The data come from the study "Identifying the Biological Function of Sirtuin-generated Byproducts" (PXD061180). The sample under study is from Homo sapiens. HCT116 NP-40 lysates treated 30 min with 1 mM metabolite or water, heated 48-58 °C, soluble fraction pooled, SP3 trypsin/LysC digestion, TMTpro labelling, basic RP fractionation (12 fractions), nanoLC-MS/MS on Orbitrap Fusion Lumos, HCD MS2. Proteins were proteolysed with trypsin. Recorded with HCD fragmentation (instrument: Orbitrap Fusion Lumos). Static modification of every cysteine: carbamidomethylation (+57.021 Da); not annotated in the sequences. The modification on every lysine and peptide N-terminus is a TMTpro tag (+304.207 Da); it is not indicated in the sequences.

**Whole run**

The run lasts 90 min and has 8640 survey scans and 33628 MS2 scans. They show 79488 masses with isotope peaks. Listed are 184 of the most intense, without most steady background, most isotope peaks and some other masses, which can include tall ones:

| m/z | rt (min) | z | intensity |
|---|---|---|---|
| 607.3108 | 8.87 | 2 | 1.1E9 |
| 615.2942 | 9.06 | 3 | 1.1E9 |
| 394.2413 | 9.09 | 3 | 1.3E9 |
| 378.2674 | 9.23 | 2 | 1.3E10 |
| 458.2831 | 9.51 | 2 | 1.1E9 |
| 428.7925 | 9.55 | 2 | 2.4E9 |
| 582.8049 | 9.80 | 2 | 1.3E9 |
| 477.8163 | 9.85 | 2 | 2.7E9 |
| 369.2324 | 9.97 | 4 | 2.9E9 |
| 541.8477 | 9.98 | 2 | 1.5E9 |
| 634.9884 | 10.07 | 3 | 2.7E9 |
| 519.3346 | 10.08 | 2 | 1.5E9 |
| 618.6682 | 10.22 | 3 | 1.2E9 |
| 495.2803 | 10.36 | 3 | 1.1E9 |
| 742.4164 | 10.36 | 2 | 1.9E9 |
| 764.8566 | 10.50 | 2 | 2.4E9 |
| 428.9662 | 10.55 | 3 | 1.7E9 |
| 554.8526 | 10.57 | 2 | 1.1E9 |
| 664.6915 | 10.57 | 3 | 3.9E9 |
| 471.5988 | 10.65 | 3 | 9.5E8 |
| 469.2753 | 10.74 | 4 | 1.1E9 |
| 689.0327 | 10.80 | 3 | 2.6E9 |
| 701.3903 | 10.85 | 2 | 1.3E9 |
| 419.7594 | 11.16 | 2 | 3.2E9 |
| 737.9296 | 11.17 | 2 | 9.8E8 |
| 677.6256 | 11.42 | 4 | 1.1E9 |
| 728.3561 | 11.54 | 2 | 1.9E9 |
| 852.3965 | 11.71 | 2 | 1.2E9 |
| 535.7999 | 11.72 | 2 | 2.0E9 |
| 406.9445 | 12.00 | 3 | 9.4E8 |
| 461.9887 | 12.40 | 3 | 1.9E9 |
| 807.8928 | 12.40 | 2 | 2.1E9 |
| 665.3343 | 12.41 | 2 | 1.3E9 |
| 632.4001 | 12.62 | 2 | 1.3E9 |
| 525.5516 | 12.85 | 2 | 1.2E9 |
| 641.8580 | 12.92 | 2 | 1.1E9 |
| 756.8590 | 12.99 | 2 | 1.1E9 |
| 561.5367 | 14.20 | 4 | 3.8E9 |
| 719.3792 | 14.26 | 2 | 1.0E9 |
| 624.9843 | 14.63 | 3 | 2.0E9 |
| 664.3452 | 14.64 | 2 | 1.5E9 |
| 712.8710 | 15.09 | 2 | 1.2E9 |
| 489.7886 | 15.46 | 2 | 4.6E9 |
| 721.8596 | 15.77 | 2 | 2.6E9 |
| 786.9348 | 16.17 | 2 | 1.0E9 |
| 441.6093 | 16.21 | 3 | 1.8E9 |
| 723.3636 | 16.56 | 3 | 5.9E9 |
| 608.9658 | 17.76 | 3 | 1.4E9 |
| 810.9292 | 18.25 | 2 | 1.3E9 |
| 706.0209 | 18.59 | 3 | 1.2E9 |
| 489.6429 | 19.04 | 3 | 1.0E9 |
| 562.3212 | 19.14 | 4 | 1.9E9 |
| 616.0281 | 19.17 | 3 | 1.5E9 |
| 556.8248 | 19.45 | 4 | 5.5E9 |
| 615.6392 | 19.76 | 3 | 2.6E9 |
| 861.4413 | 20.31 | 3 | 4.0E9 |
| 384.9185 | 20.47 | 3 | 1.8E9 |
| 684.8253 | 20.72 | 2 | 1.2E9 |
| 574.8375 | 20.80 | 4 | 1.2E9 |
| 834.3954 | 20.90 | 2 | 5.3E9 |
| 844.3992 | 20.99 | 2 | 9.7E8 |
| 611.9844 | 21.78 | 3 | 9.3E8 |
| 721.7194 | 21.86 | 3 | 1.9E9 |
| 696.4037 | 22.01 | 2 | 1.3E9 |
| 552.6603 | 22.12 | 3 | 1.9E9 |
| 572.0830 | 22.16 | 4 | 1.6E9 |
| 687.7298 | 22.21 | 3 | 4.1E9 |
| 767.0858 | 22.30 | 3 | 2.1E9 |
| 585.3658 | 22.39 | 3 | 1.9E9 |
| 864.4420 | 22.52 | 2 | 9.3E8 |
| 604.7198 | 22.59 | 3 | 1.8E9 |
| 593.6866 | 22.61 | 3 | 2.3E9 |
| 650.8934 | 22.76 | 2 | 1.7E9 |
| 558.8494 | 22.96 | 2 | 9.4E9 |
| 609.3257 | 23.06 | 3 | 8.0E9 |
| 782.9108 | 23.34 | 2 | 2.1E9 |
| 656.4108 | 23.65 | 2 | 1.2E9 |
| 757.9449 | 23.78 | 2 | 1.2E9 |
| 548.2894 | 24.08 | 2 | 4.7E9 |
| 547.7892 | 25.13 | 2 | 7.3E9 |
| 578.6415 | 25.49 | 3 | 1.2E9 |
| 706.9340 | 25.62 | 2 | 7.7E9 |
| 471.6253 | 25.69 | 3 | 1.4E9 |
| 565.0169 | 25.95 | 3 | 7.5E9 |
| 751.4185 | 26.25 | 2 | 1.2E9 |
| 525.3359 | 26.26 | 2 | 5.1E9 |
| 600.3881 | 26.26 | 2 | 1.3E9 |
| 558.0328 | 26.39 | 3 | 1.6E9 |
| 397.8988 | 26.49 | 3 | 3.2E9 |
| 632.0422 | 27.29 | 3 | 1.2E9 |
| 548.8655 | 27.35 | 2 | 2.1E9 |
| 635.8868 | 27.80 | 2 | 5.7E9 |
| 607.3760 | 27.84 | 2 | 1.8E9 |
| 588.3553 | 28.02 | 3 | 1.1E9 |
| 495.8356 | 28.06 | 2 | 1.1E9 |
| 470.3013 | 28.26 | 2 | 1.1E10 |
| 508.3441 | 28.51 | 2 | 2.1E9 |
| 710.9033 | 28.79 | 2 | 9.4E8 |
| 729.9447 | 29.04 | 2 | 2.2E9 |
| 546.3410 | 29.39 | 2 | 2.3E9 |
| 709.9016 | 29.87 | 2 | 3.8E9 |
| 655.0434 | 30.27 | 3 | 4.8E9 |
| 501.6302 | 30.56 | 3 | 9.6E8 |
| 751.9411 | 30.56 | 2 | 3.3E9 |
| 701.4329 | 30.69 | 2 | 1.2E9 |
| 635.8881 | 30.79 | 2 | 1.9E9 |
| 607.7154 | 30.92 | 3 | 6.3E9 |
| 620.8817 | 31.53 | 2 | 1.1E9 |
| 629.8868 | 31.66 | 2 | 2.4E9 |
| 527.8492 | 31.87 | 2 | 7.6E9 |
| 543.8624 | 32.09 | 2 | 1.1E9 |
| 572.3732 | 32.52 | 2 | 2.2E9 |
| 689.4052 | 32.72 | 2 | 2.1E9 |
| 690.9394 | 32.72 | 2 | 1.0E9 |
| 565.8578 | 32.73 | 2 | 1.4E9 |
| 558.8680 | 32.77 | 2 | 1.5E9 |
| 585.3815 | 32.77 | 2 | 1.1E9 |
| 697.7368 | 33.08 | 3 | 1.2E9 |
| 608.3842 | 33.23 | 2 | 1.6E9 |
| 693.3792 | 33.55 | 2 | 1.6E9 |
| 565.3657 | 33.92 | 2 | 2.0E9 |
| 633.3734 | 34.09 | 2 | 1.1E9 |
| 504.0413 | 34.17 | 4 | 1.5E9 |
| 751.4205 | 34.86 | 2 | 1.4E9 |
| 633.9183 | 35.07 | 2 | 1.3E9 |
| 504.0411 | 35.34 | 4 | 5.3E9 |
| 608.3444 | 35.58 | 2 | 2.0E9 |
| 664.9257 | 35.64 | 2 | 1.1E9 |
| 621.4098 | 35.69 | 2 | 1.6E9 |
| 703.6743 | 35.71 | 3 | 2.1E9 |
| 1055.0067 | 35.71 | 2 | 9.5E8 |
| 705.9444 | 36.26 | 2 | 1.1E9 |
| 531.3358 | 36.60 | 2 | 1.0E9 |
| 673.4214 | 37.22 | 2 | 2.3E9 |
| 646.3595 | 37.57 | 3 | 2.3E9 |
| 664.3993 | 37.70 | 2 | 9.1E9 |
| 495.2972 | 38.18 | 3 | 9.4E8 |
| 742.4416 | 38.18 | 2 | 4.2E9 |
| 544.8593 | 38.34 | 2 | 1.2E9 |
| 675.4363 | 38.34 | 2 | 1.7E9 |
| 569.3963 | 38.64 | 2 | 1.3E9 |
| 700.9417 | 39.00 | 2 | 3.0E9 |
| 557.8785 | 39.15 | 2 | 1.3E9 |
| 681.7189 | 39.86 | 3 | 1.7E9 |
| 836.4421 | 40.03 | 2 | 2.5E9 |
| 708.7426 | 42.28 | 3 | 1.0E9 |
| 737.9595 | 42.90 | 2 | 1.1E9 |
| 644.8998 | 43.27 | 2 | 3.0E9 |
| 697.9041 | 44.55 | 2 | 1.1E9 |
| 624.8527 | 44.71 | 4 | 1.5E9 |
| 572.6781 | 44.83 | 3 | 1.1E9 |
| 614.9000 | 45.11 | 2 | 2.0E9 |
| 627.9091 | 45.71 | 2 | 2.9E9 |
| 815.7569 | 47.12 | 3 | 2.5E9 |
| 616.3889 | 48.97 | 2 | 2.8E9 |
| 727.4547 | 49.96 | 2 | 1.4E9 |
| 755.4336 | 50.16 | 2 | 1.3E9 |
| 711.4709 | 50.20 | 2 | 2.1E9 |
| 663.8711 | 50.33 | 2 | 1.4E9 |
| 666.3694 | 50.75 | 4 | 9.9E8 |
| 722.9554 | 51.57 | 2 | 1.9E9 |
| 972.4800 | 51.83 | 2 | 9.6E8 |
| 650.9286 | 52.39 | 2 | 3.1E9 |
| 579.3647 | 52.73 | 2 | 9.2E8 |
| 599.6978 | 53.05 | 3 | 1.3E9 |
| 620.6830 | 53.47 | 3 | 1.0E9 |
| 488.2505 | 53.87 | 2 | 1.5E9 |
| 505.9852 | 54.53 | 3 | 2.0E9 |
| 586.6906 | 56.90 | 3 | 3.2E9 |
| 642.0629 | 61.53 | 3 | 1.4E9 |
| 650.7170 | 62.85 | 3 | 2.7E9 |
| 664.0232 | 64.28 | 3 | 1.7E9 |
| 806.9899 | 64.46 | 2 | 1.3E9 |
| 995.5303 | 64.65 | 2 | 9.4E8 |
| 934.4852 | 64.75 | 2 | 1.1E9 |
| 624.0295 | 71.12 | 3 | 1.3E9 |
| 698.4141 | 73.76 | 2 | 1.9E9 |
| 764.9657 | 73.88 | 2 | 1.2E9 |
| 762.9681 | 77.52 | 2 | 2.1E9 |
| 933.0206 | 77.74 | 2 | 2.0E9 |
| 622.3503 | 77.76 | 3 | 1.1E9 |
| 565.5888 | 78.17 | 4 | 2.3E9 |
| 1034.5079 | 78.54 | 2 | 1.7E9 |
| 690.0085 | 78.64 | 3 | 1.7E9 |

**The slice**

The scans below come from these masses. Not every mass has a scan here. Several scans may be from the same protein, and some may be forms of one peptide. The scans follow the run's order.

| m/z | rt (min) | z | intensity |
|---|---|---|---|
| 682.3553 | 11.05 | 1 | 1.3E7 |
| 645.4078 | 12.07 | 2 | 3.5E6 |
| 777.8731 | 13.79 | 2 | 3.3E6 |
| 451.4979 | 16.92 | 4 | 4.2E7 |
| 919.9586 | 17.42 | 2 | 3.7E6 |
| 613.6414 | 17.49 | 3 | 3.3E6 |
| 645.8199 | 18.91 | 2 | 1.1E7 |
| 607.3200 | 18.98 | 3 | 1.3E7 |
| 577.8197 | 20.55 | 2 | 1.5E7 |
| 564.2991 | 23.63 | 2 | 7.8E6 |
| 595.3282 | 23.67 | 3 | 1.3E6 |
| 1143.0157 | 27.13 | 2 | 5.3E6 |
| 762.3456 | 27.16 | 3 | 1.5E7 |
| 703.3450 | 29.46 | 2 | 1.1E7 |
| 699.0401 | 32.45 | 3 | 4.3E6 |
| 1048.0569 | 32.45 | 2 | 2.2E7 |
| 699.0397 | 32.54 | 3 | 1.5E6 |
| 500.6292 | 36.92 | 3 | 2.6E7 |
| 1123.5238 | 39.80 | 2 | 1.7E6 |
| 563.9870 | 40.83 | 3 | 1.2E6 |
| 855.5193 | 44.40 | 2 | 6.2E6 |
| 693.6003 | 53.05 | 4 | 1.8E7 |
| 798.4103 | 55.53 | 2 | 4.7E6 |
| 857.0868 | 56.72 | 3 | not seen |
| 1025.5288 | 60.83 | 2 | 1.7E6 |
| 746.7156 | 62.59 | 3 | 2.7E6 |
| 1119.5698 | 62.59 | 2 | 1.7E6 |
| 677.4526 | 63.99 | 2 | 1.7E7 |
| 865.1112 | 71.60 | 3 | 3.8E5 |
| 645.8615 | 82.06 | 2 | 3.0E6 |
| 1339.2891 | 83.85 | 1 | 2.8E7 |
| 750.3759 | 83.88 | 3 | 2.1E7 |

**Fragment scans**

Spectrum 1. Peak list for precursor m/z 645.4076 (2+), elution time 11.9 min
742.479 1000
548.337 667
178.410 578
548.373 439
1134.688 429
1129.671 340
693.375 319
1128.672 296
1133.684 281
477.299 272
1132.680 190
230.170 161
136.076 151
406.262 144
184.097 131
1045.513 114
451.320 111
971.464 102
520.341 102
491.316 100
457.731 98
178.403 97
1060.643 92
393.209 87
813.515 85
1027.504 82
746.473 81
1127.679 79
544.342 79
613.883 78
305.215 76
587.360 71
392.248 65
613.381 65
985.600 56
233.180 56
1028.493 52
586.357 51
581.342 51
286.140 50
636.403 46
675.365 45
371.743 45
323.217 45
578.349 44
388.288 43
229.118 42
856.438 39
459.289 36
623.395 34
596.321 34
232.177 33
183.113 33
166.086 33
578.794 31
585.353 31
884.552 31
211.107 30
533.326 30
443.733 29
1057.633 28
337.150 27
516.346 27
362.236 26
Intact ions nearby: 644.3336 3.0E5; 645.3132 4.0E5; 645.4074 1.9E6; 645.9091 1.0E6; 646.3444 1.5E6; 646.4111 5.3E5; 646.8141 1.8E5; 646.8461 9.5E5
Annotated peaks: 451.320 y1; 548.373 y2; 742.479 y4; 371.743 y4^2; 813.515 y5; 884.552 y6; 406.262 b1; 477.299 b2; 548.337 b3; 459.289 b2-H2O; 520.341 a3; 636.403 precursor-H2O^2; 305.215 cleaved tag
Candidate sequences:
  TAAPPPK [55%]
Source protein: Mitochondrial potassium channel ATP-binding subunit (ABCB8, Q9NUT2), if the peptide is right

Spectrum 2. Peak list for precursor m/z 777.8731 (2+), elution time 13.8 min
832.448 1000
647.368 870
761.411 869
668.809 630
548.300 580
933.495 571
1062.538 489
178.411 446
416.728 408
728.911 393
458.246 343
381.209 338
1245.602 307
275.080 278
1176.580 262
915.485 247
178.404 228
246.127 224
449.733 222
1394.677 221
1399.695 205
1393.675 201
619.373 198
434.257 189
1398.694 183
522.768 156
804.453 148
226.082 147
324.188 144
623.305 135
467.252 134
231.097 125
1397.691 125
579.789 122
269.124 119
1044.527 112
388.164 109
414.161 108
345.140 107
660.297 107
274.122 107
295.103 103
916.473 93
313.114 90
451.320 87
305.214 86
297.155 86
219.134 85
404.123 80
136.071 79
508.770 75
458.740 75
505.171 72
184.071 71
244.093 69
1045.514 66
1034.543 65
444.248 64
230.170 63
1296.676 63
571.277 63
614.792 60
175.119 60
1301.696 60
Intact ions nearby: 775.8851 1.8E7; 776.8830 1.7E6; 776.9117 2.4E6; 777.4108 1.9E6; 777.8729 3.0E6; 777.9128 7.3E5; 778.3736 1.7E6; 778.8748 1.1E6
Annotated peaks: 219.134 y2; 434.257 b1; 548.300 b2; 647.368 b3; 761.411 b4; 832.448 b5; 933.495 b6; 1062.538 b7; 1176.580 b8; 915.485 b6-H2O; 916.473 b6-NH3; 1044.527 b7-H2O; 1045.514 b7-NH3; 619.373 a3; 804.453 a5; 1034.543 a7; 226.082 internal-EN-H2O; 231.097 internal-TE; 244.093 internal-EN; 246.127 internal-CI-CO; 274.122 internal-CI; 275.080 internal-NC; 345.140 internal-TEN; 388.164 internal-NCI; 404.123 internal-ENC; 505.171 internal-TENC; 305.214 cleaved tag
Candidate sequences:
  ENVNATENCIS [99%]
Source protein: Importin-5 (IPO5, O00410)

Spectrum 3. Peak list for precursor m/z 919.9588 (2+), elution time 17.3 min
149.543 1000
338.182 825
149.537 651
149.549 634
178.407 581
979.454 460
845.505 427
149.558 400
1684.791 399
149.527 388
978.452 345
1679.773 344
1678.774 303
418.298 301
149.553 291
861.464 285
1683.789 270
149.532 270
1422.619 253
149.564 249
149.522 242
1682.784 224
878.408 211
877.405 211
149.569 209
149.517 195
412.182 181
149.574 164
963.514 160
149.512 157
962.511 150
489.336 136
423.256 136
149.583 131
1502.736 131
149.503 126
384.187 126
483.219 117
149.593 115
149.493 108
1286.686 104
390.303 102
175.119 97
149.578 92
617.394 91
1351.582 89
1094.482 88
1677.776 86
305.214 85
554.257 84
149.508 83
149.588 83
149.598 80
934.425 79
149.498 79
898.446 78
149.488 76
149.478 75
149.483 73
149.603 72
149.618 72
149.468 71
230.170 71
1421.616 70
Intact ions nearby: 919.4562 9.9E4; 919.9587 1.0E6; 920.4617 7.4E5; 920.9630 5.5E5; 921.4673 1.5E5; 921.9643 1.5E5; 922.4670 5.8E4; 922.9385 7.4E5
Annotated peaks: 175.119 y1; 338.182 y2; 554.257 y4; 877.405 y7; 978.452 y8; 1421.616 y12; 418.298 b1; 489.336 b2; 617.394 b3; 861.464 b5; 962.511 b6; 390.303 a1; 305.214 cleaved tag; 878.408 y7 isotope; 963.514 b6 isotope
Candidate sequences:
  LAQEDTPPETDYR [99%]
Source protein: Ubiquitin carboxyl-terminal hydrolase 25 (USP25, Q9UHP3)

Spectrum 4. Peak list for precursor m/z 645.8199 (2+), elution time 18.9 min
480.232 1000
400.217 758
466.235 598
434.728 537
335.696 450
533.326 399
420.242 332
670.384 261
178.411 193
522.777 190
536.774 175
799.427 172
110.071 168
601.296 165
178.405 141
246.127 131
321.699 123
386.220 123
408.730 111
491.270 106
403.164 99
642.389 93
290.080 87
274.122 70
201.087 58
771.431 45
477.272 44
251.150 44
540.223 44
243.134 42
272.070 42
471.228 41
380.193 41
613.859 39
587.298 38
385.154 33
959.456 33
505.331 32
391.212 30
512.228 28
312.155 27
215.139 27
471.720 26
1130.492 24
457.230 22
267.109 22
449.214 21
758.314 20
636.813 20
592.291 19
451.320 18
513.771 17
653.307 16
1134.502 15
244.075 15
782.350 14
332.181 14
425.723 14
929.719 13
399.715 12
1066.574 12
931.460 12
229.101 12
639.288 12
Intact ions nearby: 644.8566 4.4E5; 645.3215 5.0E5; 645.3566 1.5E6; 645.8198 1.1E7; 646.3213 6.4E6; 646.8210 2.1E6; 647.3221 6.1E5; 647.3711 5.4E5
Annotated peaks: 332.181 y3; 758.314 y6; 420.242 b1; 533.326 b2; 670.384 b3; 799.427 b4; 400.217 b4^2; 959.456 b5; 480.232 b5^2; 536.774 b6^2; 601.296 b7^2; 201.087 y2-H2O; 391.212 b4-H2O^2; 471.228 b5-H2O^2; 592.291 b7-H2O^2; 505.331 a2; 642.389 a3; 771.431 a4; 931.460 a5; 636.813 precursor-H2O^2; 215.139 internal-LE-CO; 243.134 internal-LE; 246.127 internal-CL-CO; 251.150 internal-LH; 267.109 internal-HE; 272.070 internal-EC-H2O; 274.122 internal-CL; 290.080 internal-EC; 380.193 internal-LHE; 385.154 internal-ECL-H2O; 403.164 internal-ECL; 540.223 internal-LHEC; 110.071 Imm-H
Candidate sequences:
  DLHECLEA [99%]
Source protein: Ubiquitin carboxyl-terminal hydrolase 25 (USP25, Q9UHP3)

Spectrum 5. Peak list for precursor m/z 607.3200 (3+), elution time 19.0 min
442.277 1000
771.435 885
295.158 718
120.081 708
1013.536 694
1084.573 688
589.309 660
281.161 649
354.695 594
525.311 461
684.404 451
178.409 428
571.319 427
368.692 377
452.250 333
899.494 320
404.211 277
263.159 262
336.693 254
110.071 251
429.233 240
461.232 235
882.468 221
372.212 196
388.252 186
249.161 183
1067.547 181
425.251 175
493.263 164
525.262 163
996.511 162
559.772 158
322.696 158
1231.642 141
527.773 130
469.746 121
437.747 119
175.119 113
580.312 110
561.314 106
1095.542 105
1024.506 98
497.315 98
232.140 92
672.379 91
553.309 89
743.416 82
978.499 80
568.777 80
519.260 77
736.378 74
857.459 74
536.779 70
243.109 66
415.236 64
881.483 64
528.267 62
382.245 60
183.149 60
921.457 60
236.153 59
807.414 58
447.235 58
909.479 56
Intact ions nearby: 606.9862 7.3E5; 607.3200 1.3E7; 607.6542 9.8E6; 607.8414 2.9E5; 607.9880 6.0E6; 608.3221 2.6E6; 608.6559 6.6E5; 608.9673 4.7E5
Annotated peaks: 175.119 y1; 232.140 y2; 442.277 y4; 571.319 y5; 684.404 y6; 771.435 y7; 899.494 y8; 1013.536 y9; 1084.573 y10; 1231.642 y11; 452.250 b1; 589.309 b2; 295.158 b2^2; 736.378 b3; 368.692 b3^2; 807.414 b4; 404.211 b4^2; 921.457 b5; 461.232 b5^2; 525.262 b6^2; 568.777 b7^2; 425.251 y4-NH3; 553.309 y5-H2O; 881.483 y8-H2O; 882.468 y8-NH3; 996.511 y9-NH3; 1067.547 y10-NH3; 525.311 b2-CH4SO; 672.379 b3-CH4SO; 743.416 b4-CH4SO; 857.459 b5-CH4SO; 559.772 b7-H2O^2; 561.314 a2; 243.109 internal-NQ; 110.071 Imm-H; 120.081 Imm-F
Candidate sequences:
  M(+15.99)HFANQSIEPLGR [99%]
Source protein: Cilia- and flagella-associated protein 36 (CFAP36, Q96G28)

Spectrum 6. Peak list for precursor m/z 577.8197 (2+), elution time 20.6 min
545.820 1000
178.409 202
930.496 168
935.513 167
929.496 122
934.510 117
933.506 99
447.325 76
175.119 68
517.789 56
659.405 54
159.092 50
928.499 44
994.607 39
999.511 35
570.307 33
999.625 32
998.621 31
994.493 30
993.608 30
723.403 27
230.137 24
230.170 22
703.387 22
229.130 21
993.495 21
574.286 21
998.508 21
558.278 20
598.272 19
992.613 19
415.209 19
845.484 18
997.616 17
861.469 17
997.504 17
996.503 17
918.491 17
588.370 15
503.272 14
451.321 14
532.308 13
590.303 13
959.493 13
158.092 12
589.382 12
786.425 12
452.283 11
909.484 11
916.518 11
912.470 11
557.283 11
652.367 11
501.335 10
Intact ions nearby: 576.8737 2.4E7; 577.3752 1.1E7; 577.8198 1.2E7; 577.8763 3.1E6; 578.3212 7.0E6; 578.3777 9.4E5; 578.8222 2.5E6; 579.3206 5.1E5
Annotated peaks: 175.119 y1; 503.272 y4; 590.303 y5; 703.387 y6; 652.367 b3; 723.403 b4; 909.484 b5; 158.092 y1-NH3; 229.130 y2-NH3; 415.209 y3-NH3; 501.335 b2-CH4SO; 588.370 b3-CH4SO; 659.405 b4-CH4SO; 845.484 b5-CH4SO; 916.518 b6-CH4SO; 545.820 precursor-CH4SO^2; 159.092 Imm-W
Candidate sequences:
  M(+15.99)ISAWAR [90%]
Source protein: Importin-5 (IPO5, O00410)

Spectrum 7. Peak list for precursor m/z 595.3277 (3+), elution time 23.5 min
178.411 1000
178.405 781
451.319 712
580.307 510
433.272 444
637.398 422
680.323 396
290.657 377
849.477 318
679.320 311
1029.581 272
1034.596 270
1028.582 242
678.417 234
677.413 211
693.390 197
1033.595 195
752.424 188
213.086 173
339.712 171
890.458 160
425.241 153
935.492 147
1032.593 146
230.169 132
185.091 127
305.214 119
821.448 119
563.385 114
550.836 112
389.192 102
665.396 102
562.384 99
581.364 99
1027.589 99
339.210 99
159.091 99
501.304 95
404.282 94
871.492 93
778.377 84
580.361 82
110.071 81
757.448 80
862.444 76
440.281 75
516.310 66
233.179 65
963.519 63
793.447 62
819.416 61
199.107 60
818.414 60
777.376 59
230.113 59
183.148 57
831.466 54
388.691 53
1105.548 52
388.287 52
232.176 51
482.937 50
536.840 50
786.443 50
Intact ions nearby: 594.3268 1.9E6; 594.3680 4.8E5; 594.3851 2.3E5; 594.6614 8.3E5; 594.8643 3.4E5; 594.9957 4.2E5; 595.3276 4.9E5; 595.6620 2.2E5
Annotated peaks: 451.319 y1; 637.398 y2; 752.424 y3; 849.477 y4; 425.241 y4^2; 963.519 y5; 433.272 b1; 580.307 b2; 693.390 b3; 821.448 b4; 935.492 b5; 831.466 y4-H2O; 516.310 b2-CH4SO; 757.448 b4-CH4SO; 871.492 b5-CH4SO; 665.396 a3; 159.091 Imm-W; 305.214 cleaved tag
Candidate sequences:
  QM(+15.99)LQNPDWK [99%]
Source protein: Importin-5 (IPO5, O00410)

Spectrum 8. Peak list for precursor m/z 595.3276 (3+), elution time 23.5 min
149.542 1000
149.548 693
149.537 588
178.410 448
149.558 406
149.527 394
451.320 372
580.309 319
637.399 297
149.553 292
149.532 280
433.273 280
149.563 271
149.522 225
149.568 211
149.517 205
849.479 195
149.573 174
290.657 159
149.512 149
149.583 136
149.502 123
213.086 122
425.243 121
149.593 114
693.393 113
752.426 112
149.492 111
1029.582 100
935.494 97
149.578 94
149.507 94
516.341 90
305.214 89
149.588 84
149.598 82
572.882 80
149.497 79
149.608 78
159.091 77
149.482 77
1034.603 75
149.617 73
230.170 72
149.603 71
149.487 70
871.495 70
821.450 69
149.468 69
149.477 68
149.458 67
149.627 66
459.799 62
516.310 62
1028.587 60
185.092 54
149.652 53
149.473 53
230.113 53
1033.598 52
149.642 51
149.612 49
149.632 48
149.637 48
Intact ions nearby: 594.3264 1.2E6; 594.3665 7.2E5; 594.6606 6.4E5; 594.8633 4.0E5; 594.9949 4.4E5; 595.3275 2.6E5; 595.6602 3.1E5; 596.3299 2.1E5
Same precursor as scan 7 and at about the same time. Shared peaks include scan 7's b3, b4, b5, y1, y2, y3, y4 and y4^2.
Annotated peaks: 451.320 y1; 637.399 y2; 752.426 y3; 849.479 y4; 425.243 y4^2; 433.273 b1; 580.309 b2; 693.393 b3; 821.450 b4; 935.494 b5; 516.310 b2-CH4SO; 871.495 b5-CH4SO; 159.091 Imm-W; 305.214 cleaved tag
Candidate sequences:
  QM(+15.99)LQNPDWK [99%]
Source protein: Importin-5 (IPO5, O00410)

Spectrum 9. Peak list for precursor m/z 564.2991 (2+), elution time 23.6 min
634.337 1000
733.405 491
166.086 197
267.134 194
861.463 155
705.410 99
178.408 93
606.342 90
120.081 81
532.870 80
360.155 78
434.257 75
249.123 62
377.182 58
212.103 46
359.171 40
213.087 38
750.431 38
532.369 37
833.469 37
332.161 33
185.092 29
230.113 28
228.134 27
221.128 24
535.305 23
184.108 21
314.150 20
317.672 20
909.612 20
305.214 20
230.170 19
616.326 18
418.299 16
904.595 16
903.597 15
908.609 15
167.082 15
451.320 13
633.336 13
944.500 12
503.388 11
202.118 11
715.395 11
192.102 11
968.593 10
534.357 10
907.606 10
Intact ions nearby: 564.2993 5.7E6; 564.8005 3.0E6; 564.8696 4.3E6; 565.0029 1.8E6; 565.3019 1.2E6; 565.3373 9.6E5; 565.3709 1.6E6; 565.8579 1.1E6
Annotated peaks: 166.086 y1; 267.134 y2; 434.257 b1; 634.337 b3; 733.405 b4; 861.463 b5; 249.123 y2-H2O; 377.182 y3-H2O; 616.326 b3-H2O; 715.395 b4-H2O; 944.500 b6-H2O; 535.305 a2; 606.342 a3; 705.410 a4; 833.469 a5; 202.118 internal-QT-CO; 212.103 internal-QT-H2O; 228.134 internal-VQ; 230.113 internal-QT; 120.081 Imm-F; 305.214 cleaved tag
Candidate sequences:
  EEAVQTF [98%]
Source protein: Importin-5 (IPO5, O00410)

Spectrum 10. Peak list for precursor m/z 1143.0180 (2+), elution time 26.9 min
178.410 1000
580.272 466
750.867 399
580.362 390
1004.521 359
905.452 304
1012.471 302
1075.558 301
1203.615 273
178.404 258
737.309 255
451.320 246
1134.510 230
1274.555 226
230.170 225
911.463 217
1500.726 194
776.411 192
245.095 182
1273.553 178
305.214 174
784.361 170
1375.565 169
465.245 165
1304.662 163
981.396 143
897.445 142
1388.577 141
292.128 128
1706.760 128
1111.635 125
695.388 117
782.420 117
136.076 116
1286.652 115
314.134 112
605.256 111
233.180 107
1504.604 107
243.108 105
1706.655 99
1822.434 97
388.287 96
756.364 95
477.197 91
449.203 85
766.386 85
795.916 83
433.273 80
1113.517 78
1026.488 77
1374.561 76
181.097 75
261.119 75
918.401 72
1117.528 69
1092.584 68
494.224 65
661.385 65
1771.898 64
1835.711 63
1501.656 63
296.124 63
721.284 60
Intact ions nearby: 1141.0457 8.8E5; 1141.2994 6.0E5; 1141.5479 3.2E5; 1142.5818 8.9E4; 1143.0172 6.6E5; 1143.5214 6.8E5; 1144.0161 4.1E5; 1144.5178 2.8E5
Annotated peaks: 451.320 y1; 580.362 y2; 695.388 y3; 782.420 y4; 911.463 y5; 1026.488 y6; 1113.517 y7; 1273.553 y8; 1388.577 y9; 1501.656 y10; 465.245 b1; 580.272 b2; 784.361 b4; 897.445 b5; 1012.471 b6; 1374.561 b9; 756.364 a4; 305.214 cleaved tag; 1274.555 y8 isotope
Candidate sequences:
  CDGFLDCSDESDEK [99%]
Source protein: Sortilin-related receptor (SORL1, Q92673)

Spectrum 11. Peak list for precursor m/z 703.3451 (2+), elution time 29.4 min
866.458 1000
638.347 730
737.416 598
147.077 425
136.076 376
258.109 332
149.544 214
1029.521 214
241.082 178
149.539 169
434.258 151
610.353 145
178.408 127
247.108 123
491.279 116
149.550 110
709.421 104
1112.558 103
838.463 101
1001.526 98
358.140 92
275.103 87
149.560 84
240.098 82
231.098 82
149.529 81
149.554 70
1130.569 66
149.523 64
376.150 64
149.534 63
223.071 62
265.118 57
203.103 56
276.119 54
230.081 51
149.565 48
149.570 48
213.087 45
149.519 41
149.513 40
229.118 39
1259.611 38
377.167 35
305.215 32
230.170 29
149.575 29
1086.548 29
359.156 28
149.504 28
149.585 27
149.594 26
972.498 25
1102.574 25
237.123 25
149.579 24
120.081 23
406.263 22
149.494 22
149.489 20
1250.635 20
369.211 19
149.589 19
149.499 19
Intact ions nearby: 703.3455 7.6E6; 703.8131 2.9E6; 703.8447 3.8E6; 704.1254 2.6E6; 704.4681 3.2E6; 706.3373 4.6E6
Annotated peaks: 147.077 y1; 276.119 y2; 377.167 y3; 434.258 b1; 491.279 b2; 638.347 b3; 737.416 b4; 866.458 b5; 1029.521 b6; 1130.569 b7; 1259.611 b8; 258.109 y2-H2O; 359.156 y3-H2O; 1112.558 b7-H2O; 406.263 a1; 610.353 a3; 709.421 a4; 838.463 a5; 1001.526 a6; 1102.574 a7; 203.103 internal-TE-CO; 213.087 internal-TE-H2O; 229.118 internal-VE; 231.098 internal-TE; 237.123 internal-YT-CO; 247.108 internal-YT-H2O; 265.118 internal-YT; 120.081 Imm-F; 136.076 Imm-Y; 305.215 cleaved tag
Candidate sequences:
  EGFVEYTEQ [99%]
Source protein: Importin-5 (IPO5, O00410) (or a close relative)

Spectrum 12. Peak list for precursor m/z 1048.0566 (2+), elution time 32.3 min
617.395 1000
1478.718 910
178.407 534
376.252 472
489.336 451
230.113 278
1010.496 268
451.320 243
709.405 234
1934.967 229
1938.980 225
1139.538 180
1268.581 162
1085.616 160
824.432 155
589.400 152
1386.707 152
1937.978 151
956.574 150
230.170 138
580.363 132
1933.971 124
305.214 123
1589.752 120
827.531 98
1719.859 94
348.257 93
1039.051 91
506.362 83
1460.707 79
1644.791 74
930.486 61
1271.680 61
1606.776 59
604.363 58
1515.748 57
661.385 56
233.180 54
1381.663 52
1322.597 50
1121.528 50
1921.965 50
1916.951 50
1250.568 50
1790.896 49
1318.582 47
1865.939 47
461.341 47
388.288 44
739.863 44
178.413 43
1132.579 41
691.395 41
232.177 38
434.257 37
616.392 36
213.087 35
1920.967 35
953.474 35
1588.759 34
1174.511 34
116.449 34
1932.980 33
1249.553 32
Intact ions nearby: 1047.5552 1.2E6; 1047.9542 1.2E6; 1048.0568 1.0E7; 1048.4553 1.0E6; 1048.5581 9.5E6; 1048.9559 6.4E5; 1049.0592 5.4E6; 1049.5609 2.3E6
Annotated peaks: 451.320 y1; 580.363 y2; 709.405 y3; 824.432 y4; 953.474 y5; 1010.496 y6; 1139.538 y7; 1268.581 y8; 1381.663 y9; 1478.718 y10; 739.863 y10^2; 1606.776 y11; 1719.859 y12; 376.252 b1; 489.336 b2; 617.395 b3; 827.531 b5; 956.574 b6; 1085.616 b7; 1271.680 b9; 1386.707 b10; 1515.748 b11; 1644.791 b12; 691.395 y3-H2O; 1121.528 y7-H2O; 1250.568 y8-H2O; 1460.707 y10-H2O; 1588.759 y11-H2O; 1589.752 y11-NH3; 348.257 a1; 461.341 a2; 589.400 a3; 1039.051 precursor-H2O^2; 305.214 cleaved tag
Candidate sequences:
  ALQPLEEGEDEEK [99%]
Source protein: Major vault protein (MVP, Q14764)

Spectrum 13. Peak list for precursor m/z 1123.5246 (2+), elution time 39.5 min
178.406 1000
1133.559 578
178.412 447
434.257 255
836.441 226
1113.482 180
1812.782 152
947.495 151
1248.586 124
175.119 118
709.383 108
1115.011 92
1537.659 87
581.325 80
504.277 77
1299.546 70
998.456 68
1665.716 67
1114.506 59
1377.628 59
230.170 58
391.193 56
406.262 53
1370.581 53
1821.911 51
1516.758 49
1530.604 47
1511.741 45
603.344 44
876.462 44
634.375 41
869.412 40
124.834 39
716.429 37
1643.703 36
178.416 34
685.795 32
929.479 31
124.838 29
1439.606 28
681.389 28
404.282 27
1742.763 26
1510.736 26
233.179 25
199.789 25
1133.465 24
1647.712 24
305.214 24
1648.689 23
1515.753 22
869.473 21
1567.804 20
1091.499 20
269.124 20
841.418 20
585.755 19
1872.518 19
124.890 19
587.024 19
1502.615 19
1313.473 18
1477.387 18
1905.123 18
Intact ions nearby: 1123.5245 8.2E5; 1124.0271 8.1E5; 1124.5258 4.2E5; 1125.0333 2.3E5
Annotated peaks: 175.119 y1; 391.193 y3; 504.277 y4; 603.344 y5; 716.429 y6; 876.462 y7; 947.495 y8; 1133.559 y10; 1248.586 y11; 1377.628 y12; 1537.659 y13; 1665.716 y14; 1812.782 y15; 434.257 b1; 581.325 b2; 709.383 b3; 869.412 b4; 998.456 b5; 1113.482 b6; 1299.546 b8; 1370.581 b9; 1530.604 b10; 1643.703 b11; 1742.763 b12; 929.479 y8-H2O; 1647.712 y14-H2O; 1648.689 y14-NH3; 406.262 a1; 681.389 a3; 841.418 a4; 1502.615 a10; 1114.506 precursor-H2O^2; 1115.011 precursor-NH3^2; 305.214 cleaved tag
Candidate sequences:
  EFQCEDGEACIVLSER [99%]
Source protein: Sortilin-related receptor (SORL1, Q92673)

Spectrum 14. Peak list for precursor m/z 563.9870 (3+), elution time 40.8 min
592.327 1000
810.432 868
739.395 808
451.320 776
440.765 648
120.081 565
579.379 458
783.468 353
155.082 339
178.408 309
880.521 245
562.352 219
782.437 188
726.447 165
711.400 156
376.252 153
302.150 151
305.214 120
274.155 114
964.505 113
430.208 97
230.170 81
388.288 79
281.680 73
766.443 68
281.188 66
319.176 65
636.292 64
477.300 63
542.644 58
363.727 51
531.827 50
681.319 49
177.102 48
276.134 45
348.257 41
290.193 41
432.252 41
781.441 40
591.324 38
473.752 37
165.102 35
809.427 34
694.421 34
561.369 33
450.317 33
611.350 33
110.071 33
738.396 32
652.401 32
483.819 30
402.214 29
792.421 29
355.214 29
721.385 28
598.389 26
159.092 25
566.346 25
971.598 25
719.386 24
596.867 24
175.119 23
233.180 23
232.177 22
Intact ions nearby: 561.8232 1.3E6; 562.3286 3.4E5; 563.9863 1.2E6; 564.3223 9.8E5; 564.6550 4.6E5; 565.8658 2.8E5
Annotated peaks: 451.320 y1; 579.379 y2; 290.193 y2^2; 726.447 y3; 363.727 y3^2; 783.468 y4; 880.521 y5; 440.765 y5^2; 376.252 b1; 477.300 b2; 592.327 b3; 739.395 b4; 810.432 b5; 964.505 b7; 561.369 y2-H2O; 562.352 y2-NH3; 281.680 y2-NH3^2; 355.214 y3-NH3^2; 766.443 y4-NH3; 432.252 y5-NH3^2; 721.385 b4-H2O; 792.421 b5-H2O; 348.257 a1; 711.400 a4; 782.437 a5; 155.082 internal-PG; 276.134 internal-FQ; 302.150 internal-PGF; 430.208 internal-PGFQ; 120.081 Imm-F; 305.214 cleaved tag
Candidate sequences:
  ATDFAPGFQK [99%]
Source protein: Importin-5 (IPO5, O00410)

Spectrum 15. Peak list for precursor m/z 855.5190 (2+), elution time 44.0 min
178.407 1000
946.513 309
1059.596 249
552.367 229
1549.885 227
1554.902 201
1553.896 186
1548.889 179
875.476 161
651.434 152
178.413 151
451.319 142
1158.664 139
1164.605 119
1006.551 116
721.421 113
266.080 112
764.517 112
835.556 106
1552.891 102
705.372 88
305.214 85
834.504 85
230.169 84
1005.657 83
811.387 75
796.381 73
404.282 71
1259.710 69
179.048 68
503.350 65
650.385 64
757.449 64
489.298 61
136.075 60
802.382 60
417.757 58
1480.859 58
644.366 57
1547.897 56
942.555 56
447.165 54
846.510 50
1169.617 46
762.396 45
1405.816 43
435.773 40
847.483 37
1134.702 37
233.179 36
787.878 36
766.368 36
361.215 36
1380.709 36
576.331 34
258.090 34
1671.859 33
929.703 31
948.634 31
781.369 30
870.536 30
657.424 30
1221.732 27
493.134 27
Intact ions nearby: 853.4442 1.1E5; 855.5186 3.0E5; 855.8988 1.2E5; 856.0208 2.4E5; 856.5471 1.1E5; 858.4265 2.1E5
Annotated peaks: none made
Candidate sequences: not identified

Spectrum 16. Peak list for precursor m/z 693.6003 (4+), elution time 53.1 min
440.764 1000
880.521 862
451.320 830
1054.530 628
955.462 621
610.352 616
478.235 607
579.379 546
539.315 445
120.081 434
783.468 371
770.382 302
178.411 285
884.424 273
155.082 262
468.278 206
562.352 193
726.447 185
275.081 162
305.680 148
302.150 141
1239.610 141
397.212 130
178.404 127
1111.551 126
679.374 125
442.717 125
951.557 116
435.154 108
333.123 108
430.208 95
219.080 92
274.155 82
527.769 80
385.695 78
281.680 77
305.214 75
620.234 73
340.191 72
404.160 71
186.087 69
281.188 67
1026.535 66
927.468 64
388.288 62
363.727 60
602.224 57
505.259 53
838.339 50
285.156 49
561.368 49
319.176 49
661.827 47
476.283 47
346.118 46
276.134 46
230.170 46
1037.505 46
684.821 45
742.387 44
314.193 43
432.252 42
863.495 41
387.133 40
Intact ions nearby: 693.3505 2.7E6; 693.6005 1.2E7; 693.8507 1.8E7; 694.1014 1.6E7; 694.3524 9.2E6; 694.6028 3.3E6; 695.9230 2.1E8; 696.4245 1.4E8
Relative to scan 14, this peptide measures about 1081.43 Da heavier. Recurring here: scan 14's y1, y2, y3, y3^2, y4, y5 and y5^2.
Annotated peaks: 451.320 y1; 579.379 y2; 726.447 y3; 363.727 y3^2; 783.468 y4; 880.521 y5; 440.764 y5^2; 951.557 y6; 476.283 y6^2; 468.278 b1; 539.315 b2; 610.352 b3; 770.382 b4; 884.424 b5; 955.462 b6; 1054.530 b7; 1111.551 b8; 1239.610 b9; 561.368 y2-H2O; 562.352 y2-NH3; 281.680 y2-NH3^2; 863.495 y5-NH3; 432.252 y5-NH3^2; 1037.505 b7-NH3; 742.387 a4; 927.468 a6; 1026.535 a7; 155.082 internal-PG; 186.087 internal-NA; 219.080 internal-M(+15.99)A; 275.081 internal-CN; 276.134 internal-FQ; 285.156 internal-NAV; 302.150 internal-PGF; 333.123 internal-GQM(+15.99); 346.118 internal-ACN; 404.160 internal-GQM(+15.99)A; 430.208 internal-PGFQ; 435.154 internal-M(+15.99)ATD; 120.081 Imm-F; 305.214 cleaved tag
Candidate sequences:
  YAACNAVGQM(+15.99)ATDFAPGFQK [99%]
Source protein: Importin-5 (IPO5, O00410)

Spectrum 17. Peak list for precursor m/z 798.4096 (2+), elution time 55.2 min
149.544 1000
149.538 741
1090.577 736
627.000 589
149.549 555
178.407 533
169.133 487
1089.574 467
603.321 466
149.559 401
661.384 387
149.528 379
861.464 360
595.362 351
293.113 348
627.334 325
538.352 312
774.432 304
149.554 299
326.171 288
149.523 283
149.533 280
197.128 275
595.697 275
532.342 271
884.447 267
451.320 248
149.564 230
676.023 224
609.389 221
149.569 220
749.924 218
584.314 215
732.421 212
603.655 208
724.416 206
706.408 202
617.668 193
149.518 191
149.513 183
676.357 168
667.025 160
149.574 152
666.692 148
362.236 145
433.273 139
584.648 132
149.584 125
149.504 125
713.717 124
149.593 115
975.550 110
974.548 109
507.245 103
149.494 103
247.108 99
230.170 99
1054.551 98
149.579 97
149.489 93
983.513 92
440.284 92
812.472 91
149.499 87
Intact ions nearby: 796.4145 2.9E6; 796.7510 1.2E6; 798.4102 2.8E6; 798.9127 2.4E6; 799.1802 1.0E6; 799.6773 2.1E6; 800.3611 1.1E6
Annotated peaks: 507.245 y4; 362.236 b1; 433.273 b2; 532.342 b3; 661.384 b4; 732.421 b5; 861.464 b6; 974.548 b7; 1089.574 b8; 293.113 y2-H2O; 975.550 b7 isotope
Candidate sequences:
  GAVEAELDPVEY [99%]
Source protein: Ribonuclease P protein subunit p20 (POP7, O75817)

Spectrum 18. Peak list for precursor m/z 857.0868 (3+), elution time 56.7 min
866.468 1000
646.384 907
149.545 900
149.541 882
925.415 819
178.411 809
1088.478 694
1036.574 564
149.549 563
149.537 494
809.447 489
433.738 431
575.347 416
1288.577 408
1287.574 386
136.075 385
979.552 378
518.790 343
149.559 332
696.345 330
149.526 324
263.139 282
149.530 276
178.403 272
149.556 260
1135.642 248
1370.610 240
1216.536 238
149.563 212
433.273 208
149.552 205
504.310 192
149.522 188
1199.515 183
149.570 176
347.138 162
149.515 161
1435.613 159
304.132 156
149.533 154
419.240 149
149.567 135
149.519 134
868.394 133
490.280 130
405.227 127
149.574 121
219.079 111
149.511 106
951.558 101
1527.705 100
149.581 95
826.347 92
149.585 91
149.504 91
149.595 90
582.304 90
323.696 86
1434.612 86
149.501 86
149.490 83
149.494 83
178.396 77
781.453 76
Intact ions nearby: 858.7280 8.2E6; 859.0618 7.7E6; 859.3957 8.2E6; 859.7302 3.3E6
Annotated peaks: 263.139 y2; 419.240 y3; 582.304 y4; 696.345 y5; 868.394 y7; 925.415 y8; 1088.478 y9; 1216.536 y10; 1287.574 y11; 1434.612 y12; 433.273 b1; 504.310 b2; 575.347 b3; 646.384 b4; 809.447 b5; 866.468 b6; 979.552 b7; 1036.574 b8; 1135.642 b9; 1199.515 y10-NH3; 1370.610 y12-CH4SO; 781.453 a5; 951.558 a7; 219.079 internal-M(+15.99)A; 304.132 internal-GVM(+15.99); 347.138 internal-M(+15.99)AQ; 136.075 Imm-Y; 1288.577 y11 isotope
Candidate sequences:
  QAAAYGLGVM(+15.99)AQYGGDNYRPF [99%]
Source protein: Importin-5 (IPO5, O00410)

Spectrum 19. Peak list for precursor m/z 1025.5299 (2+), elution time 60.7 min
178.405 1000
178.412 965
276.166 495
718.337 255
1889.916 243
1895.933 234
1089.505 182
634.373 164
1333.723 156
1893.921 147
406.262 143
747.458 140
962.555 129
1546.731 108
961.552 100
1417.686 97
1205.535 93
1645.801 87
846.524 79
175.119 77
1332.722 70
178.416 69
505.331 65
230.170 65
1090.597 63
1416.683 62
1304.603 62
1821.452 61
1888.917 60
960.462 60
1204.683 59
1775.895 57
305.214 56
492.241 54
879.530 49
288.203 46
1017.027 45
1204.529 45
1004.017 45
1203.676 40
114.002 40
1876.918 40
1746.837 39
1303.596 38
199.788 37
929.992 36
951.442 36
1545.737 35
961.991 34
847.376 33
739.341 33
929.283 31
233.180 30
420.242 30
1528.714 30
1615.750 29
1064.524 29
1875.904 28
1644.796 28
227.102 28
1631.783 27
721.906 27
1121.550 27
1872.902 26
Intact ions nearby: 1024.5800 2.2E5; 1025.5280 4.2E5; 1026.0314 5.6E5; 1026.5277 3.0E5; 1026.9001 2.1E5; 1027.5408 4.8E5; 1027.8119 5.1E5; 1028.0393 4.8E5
Annotated peaks: 175.119 y1; 276.166 y2; 492.241 y4; 718.337 y6; 847.376 y7; 960.462 y8; 1089.505 y9; 1204.529 y10; 1303.596 y11; 1416.683 y12; 1545.737 y13; 1644.796 y14; 406.262 b1; 505.331 b2; 634.373 b3; 747.458 b4; 846.524 b5; 961.552 b6; 1090.597 b7; 1203.676 b8; 1332.722 b9; 305.214 cleaved tag; 1204.683 b8 isotope; 1417.686 y12 isotope
Candidate sequences:
  TVELVDELEPETDTR [99%]
Source protein: Ribonuclease P protein subunit p20 (POP7, O75817)

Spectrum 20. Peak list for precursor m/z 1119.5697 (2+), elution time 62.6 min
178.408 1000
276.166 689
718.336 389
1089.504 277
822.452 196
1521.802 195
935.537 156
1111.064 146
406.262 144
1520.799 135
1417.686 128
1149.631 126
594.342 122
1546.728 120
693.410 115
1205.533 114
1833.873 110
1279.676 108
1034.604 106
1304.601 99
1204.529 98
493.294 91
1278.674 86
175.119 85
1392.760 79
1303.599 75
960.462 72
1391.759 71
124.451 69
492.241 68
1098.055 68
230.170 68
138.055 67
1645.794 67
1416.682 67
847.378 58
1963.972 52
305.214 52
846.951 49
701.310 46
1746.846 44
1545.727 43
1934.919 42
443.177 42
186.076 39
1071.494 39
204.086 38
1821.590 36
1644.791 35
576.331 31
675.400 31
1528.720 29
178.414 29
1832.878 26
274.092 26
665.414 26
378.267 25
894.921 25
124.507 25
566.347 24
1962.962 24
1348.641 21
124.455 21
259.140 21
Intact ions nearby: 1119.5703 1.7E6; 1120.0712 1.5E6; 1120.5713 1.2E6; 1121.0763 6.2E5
Against scan 19, this peptide measures about 188.08 Da heavier. Recurring here: scan 19's y7, y8, y9, y10, y11, y12, y13 and y14. Shifted by that mass: scan 19's b2 to 693.410 (b4 here), b3 to 822.452 (b5 here), b4 to 935.537 (b6 here), b5 to 1034.604 (b7 here), b6 to 1149.631 (b8 here).
Annotated peaks: 175.119 y1; 276.166 y2; 492.241 y4; 718.336 y6; 847.378 y7; 960.462 y8; 1089.504 y9; 1204.529 y10; 1303.599 y11; 1416.682 y12; 1545.727 y13; 1644.791 y14; 1832.878 y16; 406.262 b1; 493.294 b2; 594.342 b3; 693.410 b4; 822.452 b5; 935.537 b6; 1034.604 b7; 1149.631 b8; 1278.674 b9; 1391.759 b10; 1520.799 b11; 1962.962 b15; 259.140 y2-NH3; 701.310 y6-NH3; 1071.494 y9-H2O; 576.331 b3-H2O; 675.400 b4-H2O; 378.267 a1; 566.347 a3; 665.414 a4; 1111.064 precursor-NH3^2; 443.177 internal-PETD; 305.214 cleaved tag; 1205.533 y10 isotope; 1279.676 b9 isotope; 1304.601 y11 isotope; 1392.760 b10 isotope; 1521.802 b11 isotope; 1645.794 y14 isotope; 1963.972 b15 isotope
Candidate sequences:
  TSTVELVDELEPETDTR [99%]
Source protein: Ribonuclease P protein subunit p20 (POP7, O75817)

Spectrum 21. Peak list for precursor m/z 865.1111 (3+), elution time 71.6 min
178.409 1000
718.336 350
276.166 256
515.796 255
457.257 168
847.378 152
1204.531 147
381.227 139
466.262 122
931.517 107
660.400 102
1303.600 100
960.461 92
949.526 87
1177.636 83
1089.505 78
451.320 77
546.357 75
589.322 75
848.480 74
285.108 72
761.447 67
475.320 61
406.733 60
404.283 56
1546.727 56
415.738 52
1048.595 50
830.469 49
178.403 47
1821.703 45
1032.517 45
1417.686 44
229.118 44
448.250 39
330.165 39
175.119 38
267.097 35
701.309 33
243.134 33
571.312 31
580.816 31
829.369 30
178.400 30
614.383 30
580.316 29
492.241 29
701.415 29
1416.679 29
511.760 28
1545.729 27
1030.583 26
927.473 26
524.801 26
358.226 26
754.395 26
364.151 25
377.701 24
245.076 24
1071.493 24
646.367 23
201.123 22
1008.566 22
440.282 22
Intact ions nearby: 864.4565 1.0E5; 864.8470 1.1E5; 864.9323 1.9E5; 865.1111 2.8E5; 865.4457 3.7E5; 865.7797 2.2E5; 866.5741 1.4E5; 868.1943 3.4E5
Relative to scan 20, the neutral mass is about 355.19 Da heavier. Recurring here: scan 20's y6, y7, y8, y9, y10, y11, y12 and y13. Moved by the same mass: that scan's b1 to 761.447 (b5 here), b2 to 848.480 (b6 here), b3 to 949.526 (b7 here), b4 to 1048.595 (b8 here), b5 to 1177.636 (b9 here).
Annotated peaks: 175.119 y1; 276.166 y2; 492.241 y4; 718.336 y6; 847.378 y7; 960.461 y8; 1089.505 y9; 1204.531 y10; 1303.600 y11; 1416.679 y12; 1545.729 y13; 404.283 b1; 475.320 b2; 546.357 b3; 660.400 b4; 761.447 b5; 848.480 b6; 949.526 b7; 1048.595 b8; 1177.636 b9; 701.309 y6-NH3; 829.369 y7-H2O; 1071.493 y9-H2O; 830.469 b6-H2O; 931.517 b7-H2O; 1030.583 b8-H2O; 201.123 internal-TV; 229.118 internal-VE; 243.134 internal-EL; 245.076 internal-DE; 330.165 internal-TVE; 1417.686 y12 isotope
Candidate sequences:
  VAANTSTVELVDELEPETDTR [99%]
Source protein: Ribonuclease P protein subunit p20 (POP7, O75817)

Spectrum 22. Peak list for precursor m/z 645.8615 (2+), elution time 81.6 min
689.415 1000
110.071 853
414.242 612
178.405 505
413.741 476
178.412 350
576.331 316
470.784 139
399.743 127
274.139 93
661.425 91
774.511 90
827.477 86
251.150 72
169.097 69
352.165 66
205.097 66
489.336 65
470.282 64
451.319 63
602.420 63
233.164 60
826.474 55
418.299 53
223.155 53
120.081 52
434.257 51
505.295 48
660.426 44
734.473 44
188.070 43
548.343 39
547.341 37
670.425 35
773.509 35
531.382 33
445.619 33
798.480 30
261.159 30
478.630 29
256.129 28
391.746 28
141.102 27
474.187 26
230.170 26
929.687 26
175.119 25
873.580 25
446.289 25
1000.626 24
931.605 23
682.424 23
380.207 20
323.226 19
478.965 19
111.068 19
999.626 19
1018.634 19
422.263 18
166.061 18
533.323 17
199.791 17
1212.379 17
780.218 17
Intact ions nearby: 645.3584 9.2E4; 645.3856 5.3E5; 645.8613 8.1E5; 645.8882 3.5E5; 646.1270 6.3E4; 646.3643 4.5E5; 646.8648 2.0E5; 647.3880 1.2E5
Annotated peaks: 205.097 y1; 352.165 y2; 434.257 b1; 505.295 b2; 576.331 b3; 689.415 b4; 826.474 b5; 413.741 b5^2; 470.282 b6^2; 661.425 a4; 798.480 a5; 223.155 internal-LH-CO; 233.164 internal-IF-CO; 251.150 internal-LH; 261.159 internal-IF; 110.071 Imm-H; 120.081 Imm-F
Candidate sequences:
  EAALHIFW [99%]
Source protein: Importin-5 (IPO5, O00410)

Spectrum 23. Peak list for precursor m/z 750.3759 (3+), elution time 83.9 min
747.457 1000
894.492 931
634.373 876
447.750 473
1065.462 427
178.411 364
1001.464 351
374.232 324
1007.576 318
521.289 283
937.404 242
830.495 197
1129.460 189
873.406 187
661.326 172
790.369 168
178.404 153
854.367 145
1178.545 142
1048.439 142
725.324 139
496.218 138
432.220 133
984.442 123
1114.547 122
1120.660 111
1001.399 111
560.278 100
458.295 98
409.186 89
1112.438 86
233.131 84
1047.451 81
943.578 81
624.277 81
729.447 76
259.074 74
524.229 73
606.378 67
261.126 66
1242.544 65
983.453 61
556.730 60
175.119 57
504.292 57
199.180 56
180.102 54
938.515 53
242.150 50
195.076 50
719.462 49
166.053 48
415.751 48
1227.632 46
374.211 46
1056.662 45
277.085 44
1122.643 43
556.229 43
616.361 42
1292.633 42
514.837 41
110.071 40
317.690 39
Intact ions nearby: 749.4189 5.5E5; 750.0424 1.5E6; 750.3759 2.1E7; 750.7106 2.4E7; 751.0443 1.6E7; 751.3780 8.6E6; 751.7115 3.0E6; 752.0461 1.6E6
Annotated peaks: 175.119 y1; 1001.399 y8; 1129.460 y9; 1242.544 y10; 521.289 b2; 634.373 b3; 747.457 b4; 894.492 b5; 1007.576 b6; 1120.660 b7; 1112.438 y9-NH3; 556.229 y9-H2O^2; 616.361 b3-H2O; 729.447 b4-H2O; 830.495 b5-CH4SO; 943.578 b6-CH4SO; 1056.662 b7-CH4SO; 606.378 a3; 719.462 a4; 233.131 internal-LM(+15.99)-CO; 242.150 internal-IQ; 261.126 internal-LM(+15.99); 374.211 internal-LLM(+15.99)
Candidate sequences:
  SELLM(+15.99)IIQMETQSSM(+31.99)R [50%]
  SELLM(+15.99)IIQM(+31.99)ETQSSMR [35%]
These differ only in where the modification sits.
Source protein: Importin-5 (IPO5, O00410)

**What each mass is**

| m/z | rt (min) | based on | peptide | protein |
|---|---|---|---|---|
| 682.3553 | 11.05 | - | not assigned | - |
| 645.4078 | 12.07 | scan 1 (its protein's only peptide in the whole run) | TAAPPPK (uncertain) | ABCB8, if the peptide is right (rests on one peptide) |
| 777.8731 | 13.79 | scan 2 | ENVNATENCIS | IPO5 |
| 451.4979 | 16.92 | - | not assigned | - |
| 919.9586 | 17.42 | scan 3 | LAQEDTPPETDYR | USP25 |
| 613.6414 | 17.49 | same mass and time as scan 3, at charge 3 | LAQEDTPPETDYR | USP25 |
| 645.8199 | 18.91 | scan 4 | DLHECLEA | USP25 |
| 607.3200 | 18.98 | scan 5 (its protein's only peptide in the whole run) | M(+15.99)HFANQSIEPLGR | CFAP36 (rests on one peptide) |
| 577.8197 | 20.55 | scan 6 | M(+15.99)ISAWAR | IPO5 |
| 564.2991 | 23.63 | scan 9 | EEAVQTF | IPO5 |
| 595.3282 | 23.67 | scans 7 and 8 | QM(+15.99)LQNPDWK | IPO5 |
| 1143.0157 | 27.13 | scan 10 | CDGFLDCSDESDEK | SORL1 |
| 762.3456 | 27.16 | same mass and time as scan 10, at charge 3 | CDGFLDCSDESDEK | SORL1 |
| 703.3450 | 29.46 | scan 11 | EGFVEYTEQ | IPO5 (or a close relative) |
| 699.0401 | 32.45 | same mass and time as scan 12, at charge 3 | ALQPLEEGEDEEK | MVP |
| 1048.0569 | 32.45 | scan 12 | ALQPLEEGEDEEK | MVP |
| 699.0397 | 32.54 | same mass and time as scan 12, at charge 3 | ALQPLEEGEDEEK | MVP |
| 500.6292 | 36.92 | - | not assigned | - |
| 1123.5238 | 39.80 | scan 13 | EFQCEDGEACIVLSER | SORL1 |
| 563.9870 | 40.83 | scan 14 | ATDFAPGFQK | IPO5 |
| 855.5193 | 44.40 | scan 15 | not assigned | - |
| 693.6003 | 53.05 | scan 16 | YAACNAVGQM(+15.99)ATDFAPGFQK | IPO5 |
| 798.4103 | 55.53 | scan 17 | GAVEAELDPVEY | POP7 |
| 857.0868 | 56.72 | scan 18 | QAAAYGLGVM(+15.99)AQYGGDNYRPF | IPO5 |
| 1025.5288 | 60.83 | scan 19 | TVELVDELEPETDTR | POP7 |
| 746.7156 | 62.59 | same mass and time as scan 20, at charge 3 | TSTVELVDELEPETDTR | POP7 |
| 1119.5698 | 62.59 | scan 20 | TSTVELVDELEPETDTR | POP7 |
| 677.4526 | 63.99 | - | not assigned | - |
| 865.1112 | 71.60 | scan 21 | VAANTSTVELVDELEPETDTR | POP7 |
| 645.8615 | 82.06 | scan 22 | EAALHIFW | IPO5 |
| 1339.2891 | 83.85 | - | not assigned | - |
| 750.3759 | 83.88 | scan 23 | SELLM(+15.99)IIQMETQSSM(+31.99)R (site uncertain) | IPO5 |

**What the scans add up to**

- Scans 2, 6, 7, 8, 9, 11, 14, 16, 18, 22 and 23: 10 peptides of Importin-5 (IPO5, O00410). These scans cover residues 91-106, 149-156, 365-373, 417-436, 604-610, 694-702, 923-943, 964-974 and 1007-1013 of its 1097 residues. 1 of the peptides could also come from a close relative.
- Scans 3 and 4: 2 peptides of Ubiquitin carboxyl-terminal hydrolase 25 (USP25, Q9UHP3). These scans cover residues 332-339 and 791-803 of its 1055 residues.
- Scans 10 and 13: 2 peptides of Sortilin-related receptor (SORL1, Q92673). These scans cover residues 1518-1547 of its 2214 residues.
- Scans 17, 19, 20 and 21: 4 peptides of Ribonuclease P protein subunit p20 (POP7, O75817). These scans cover residues 9-20 and 98-118 of its 140 residues.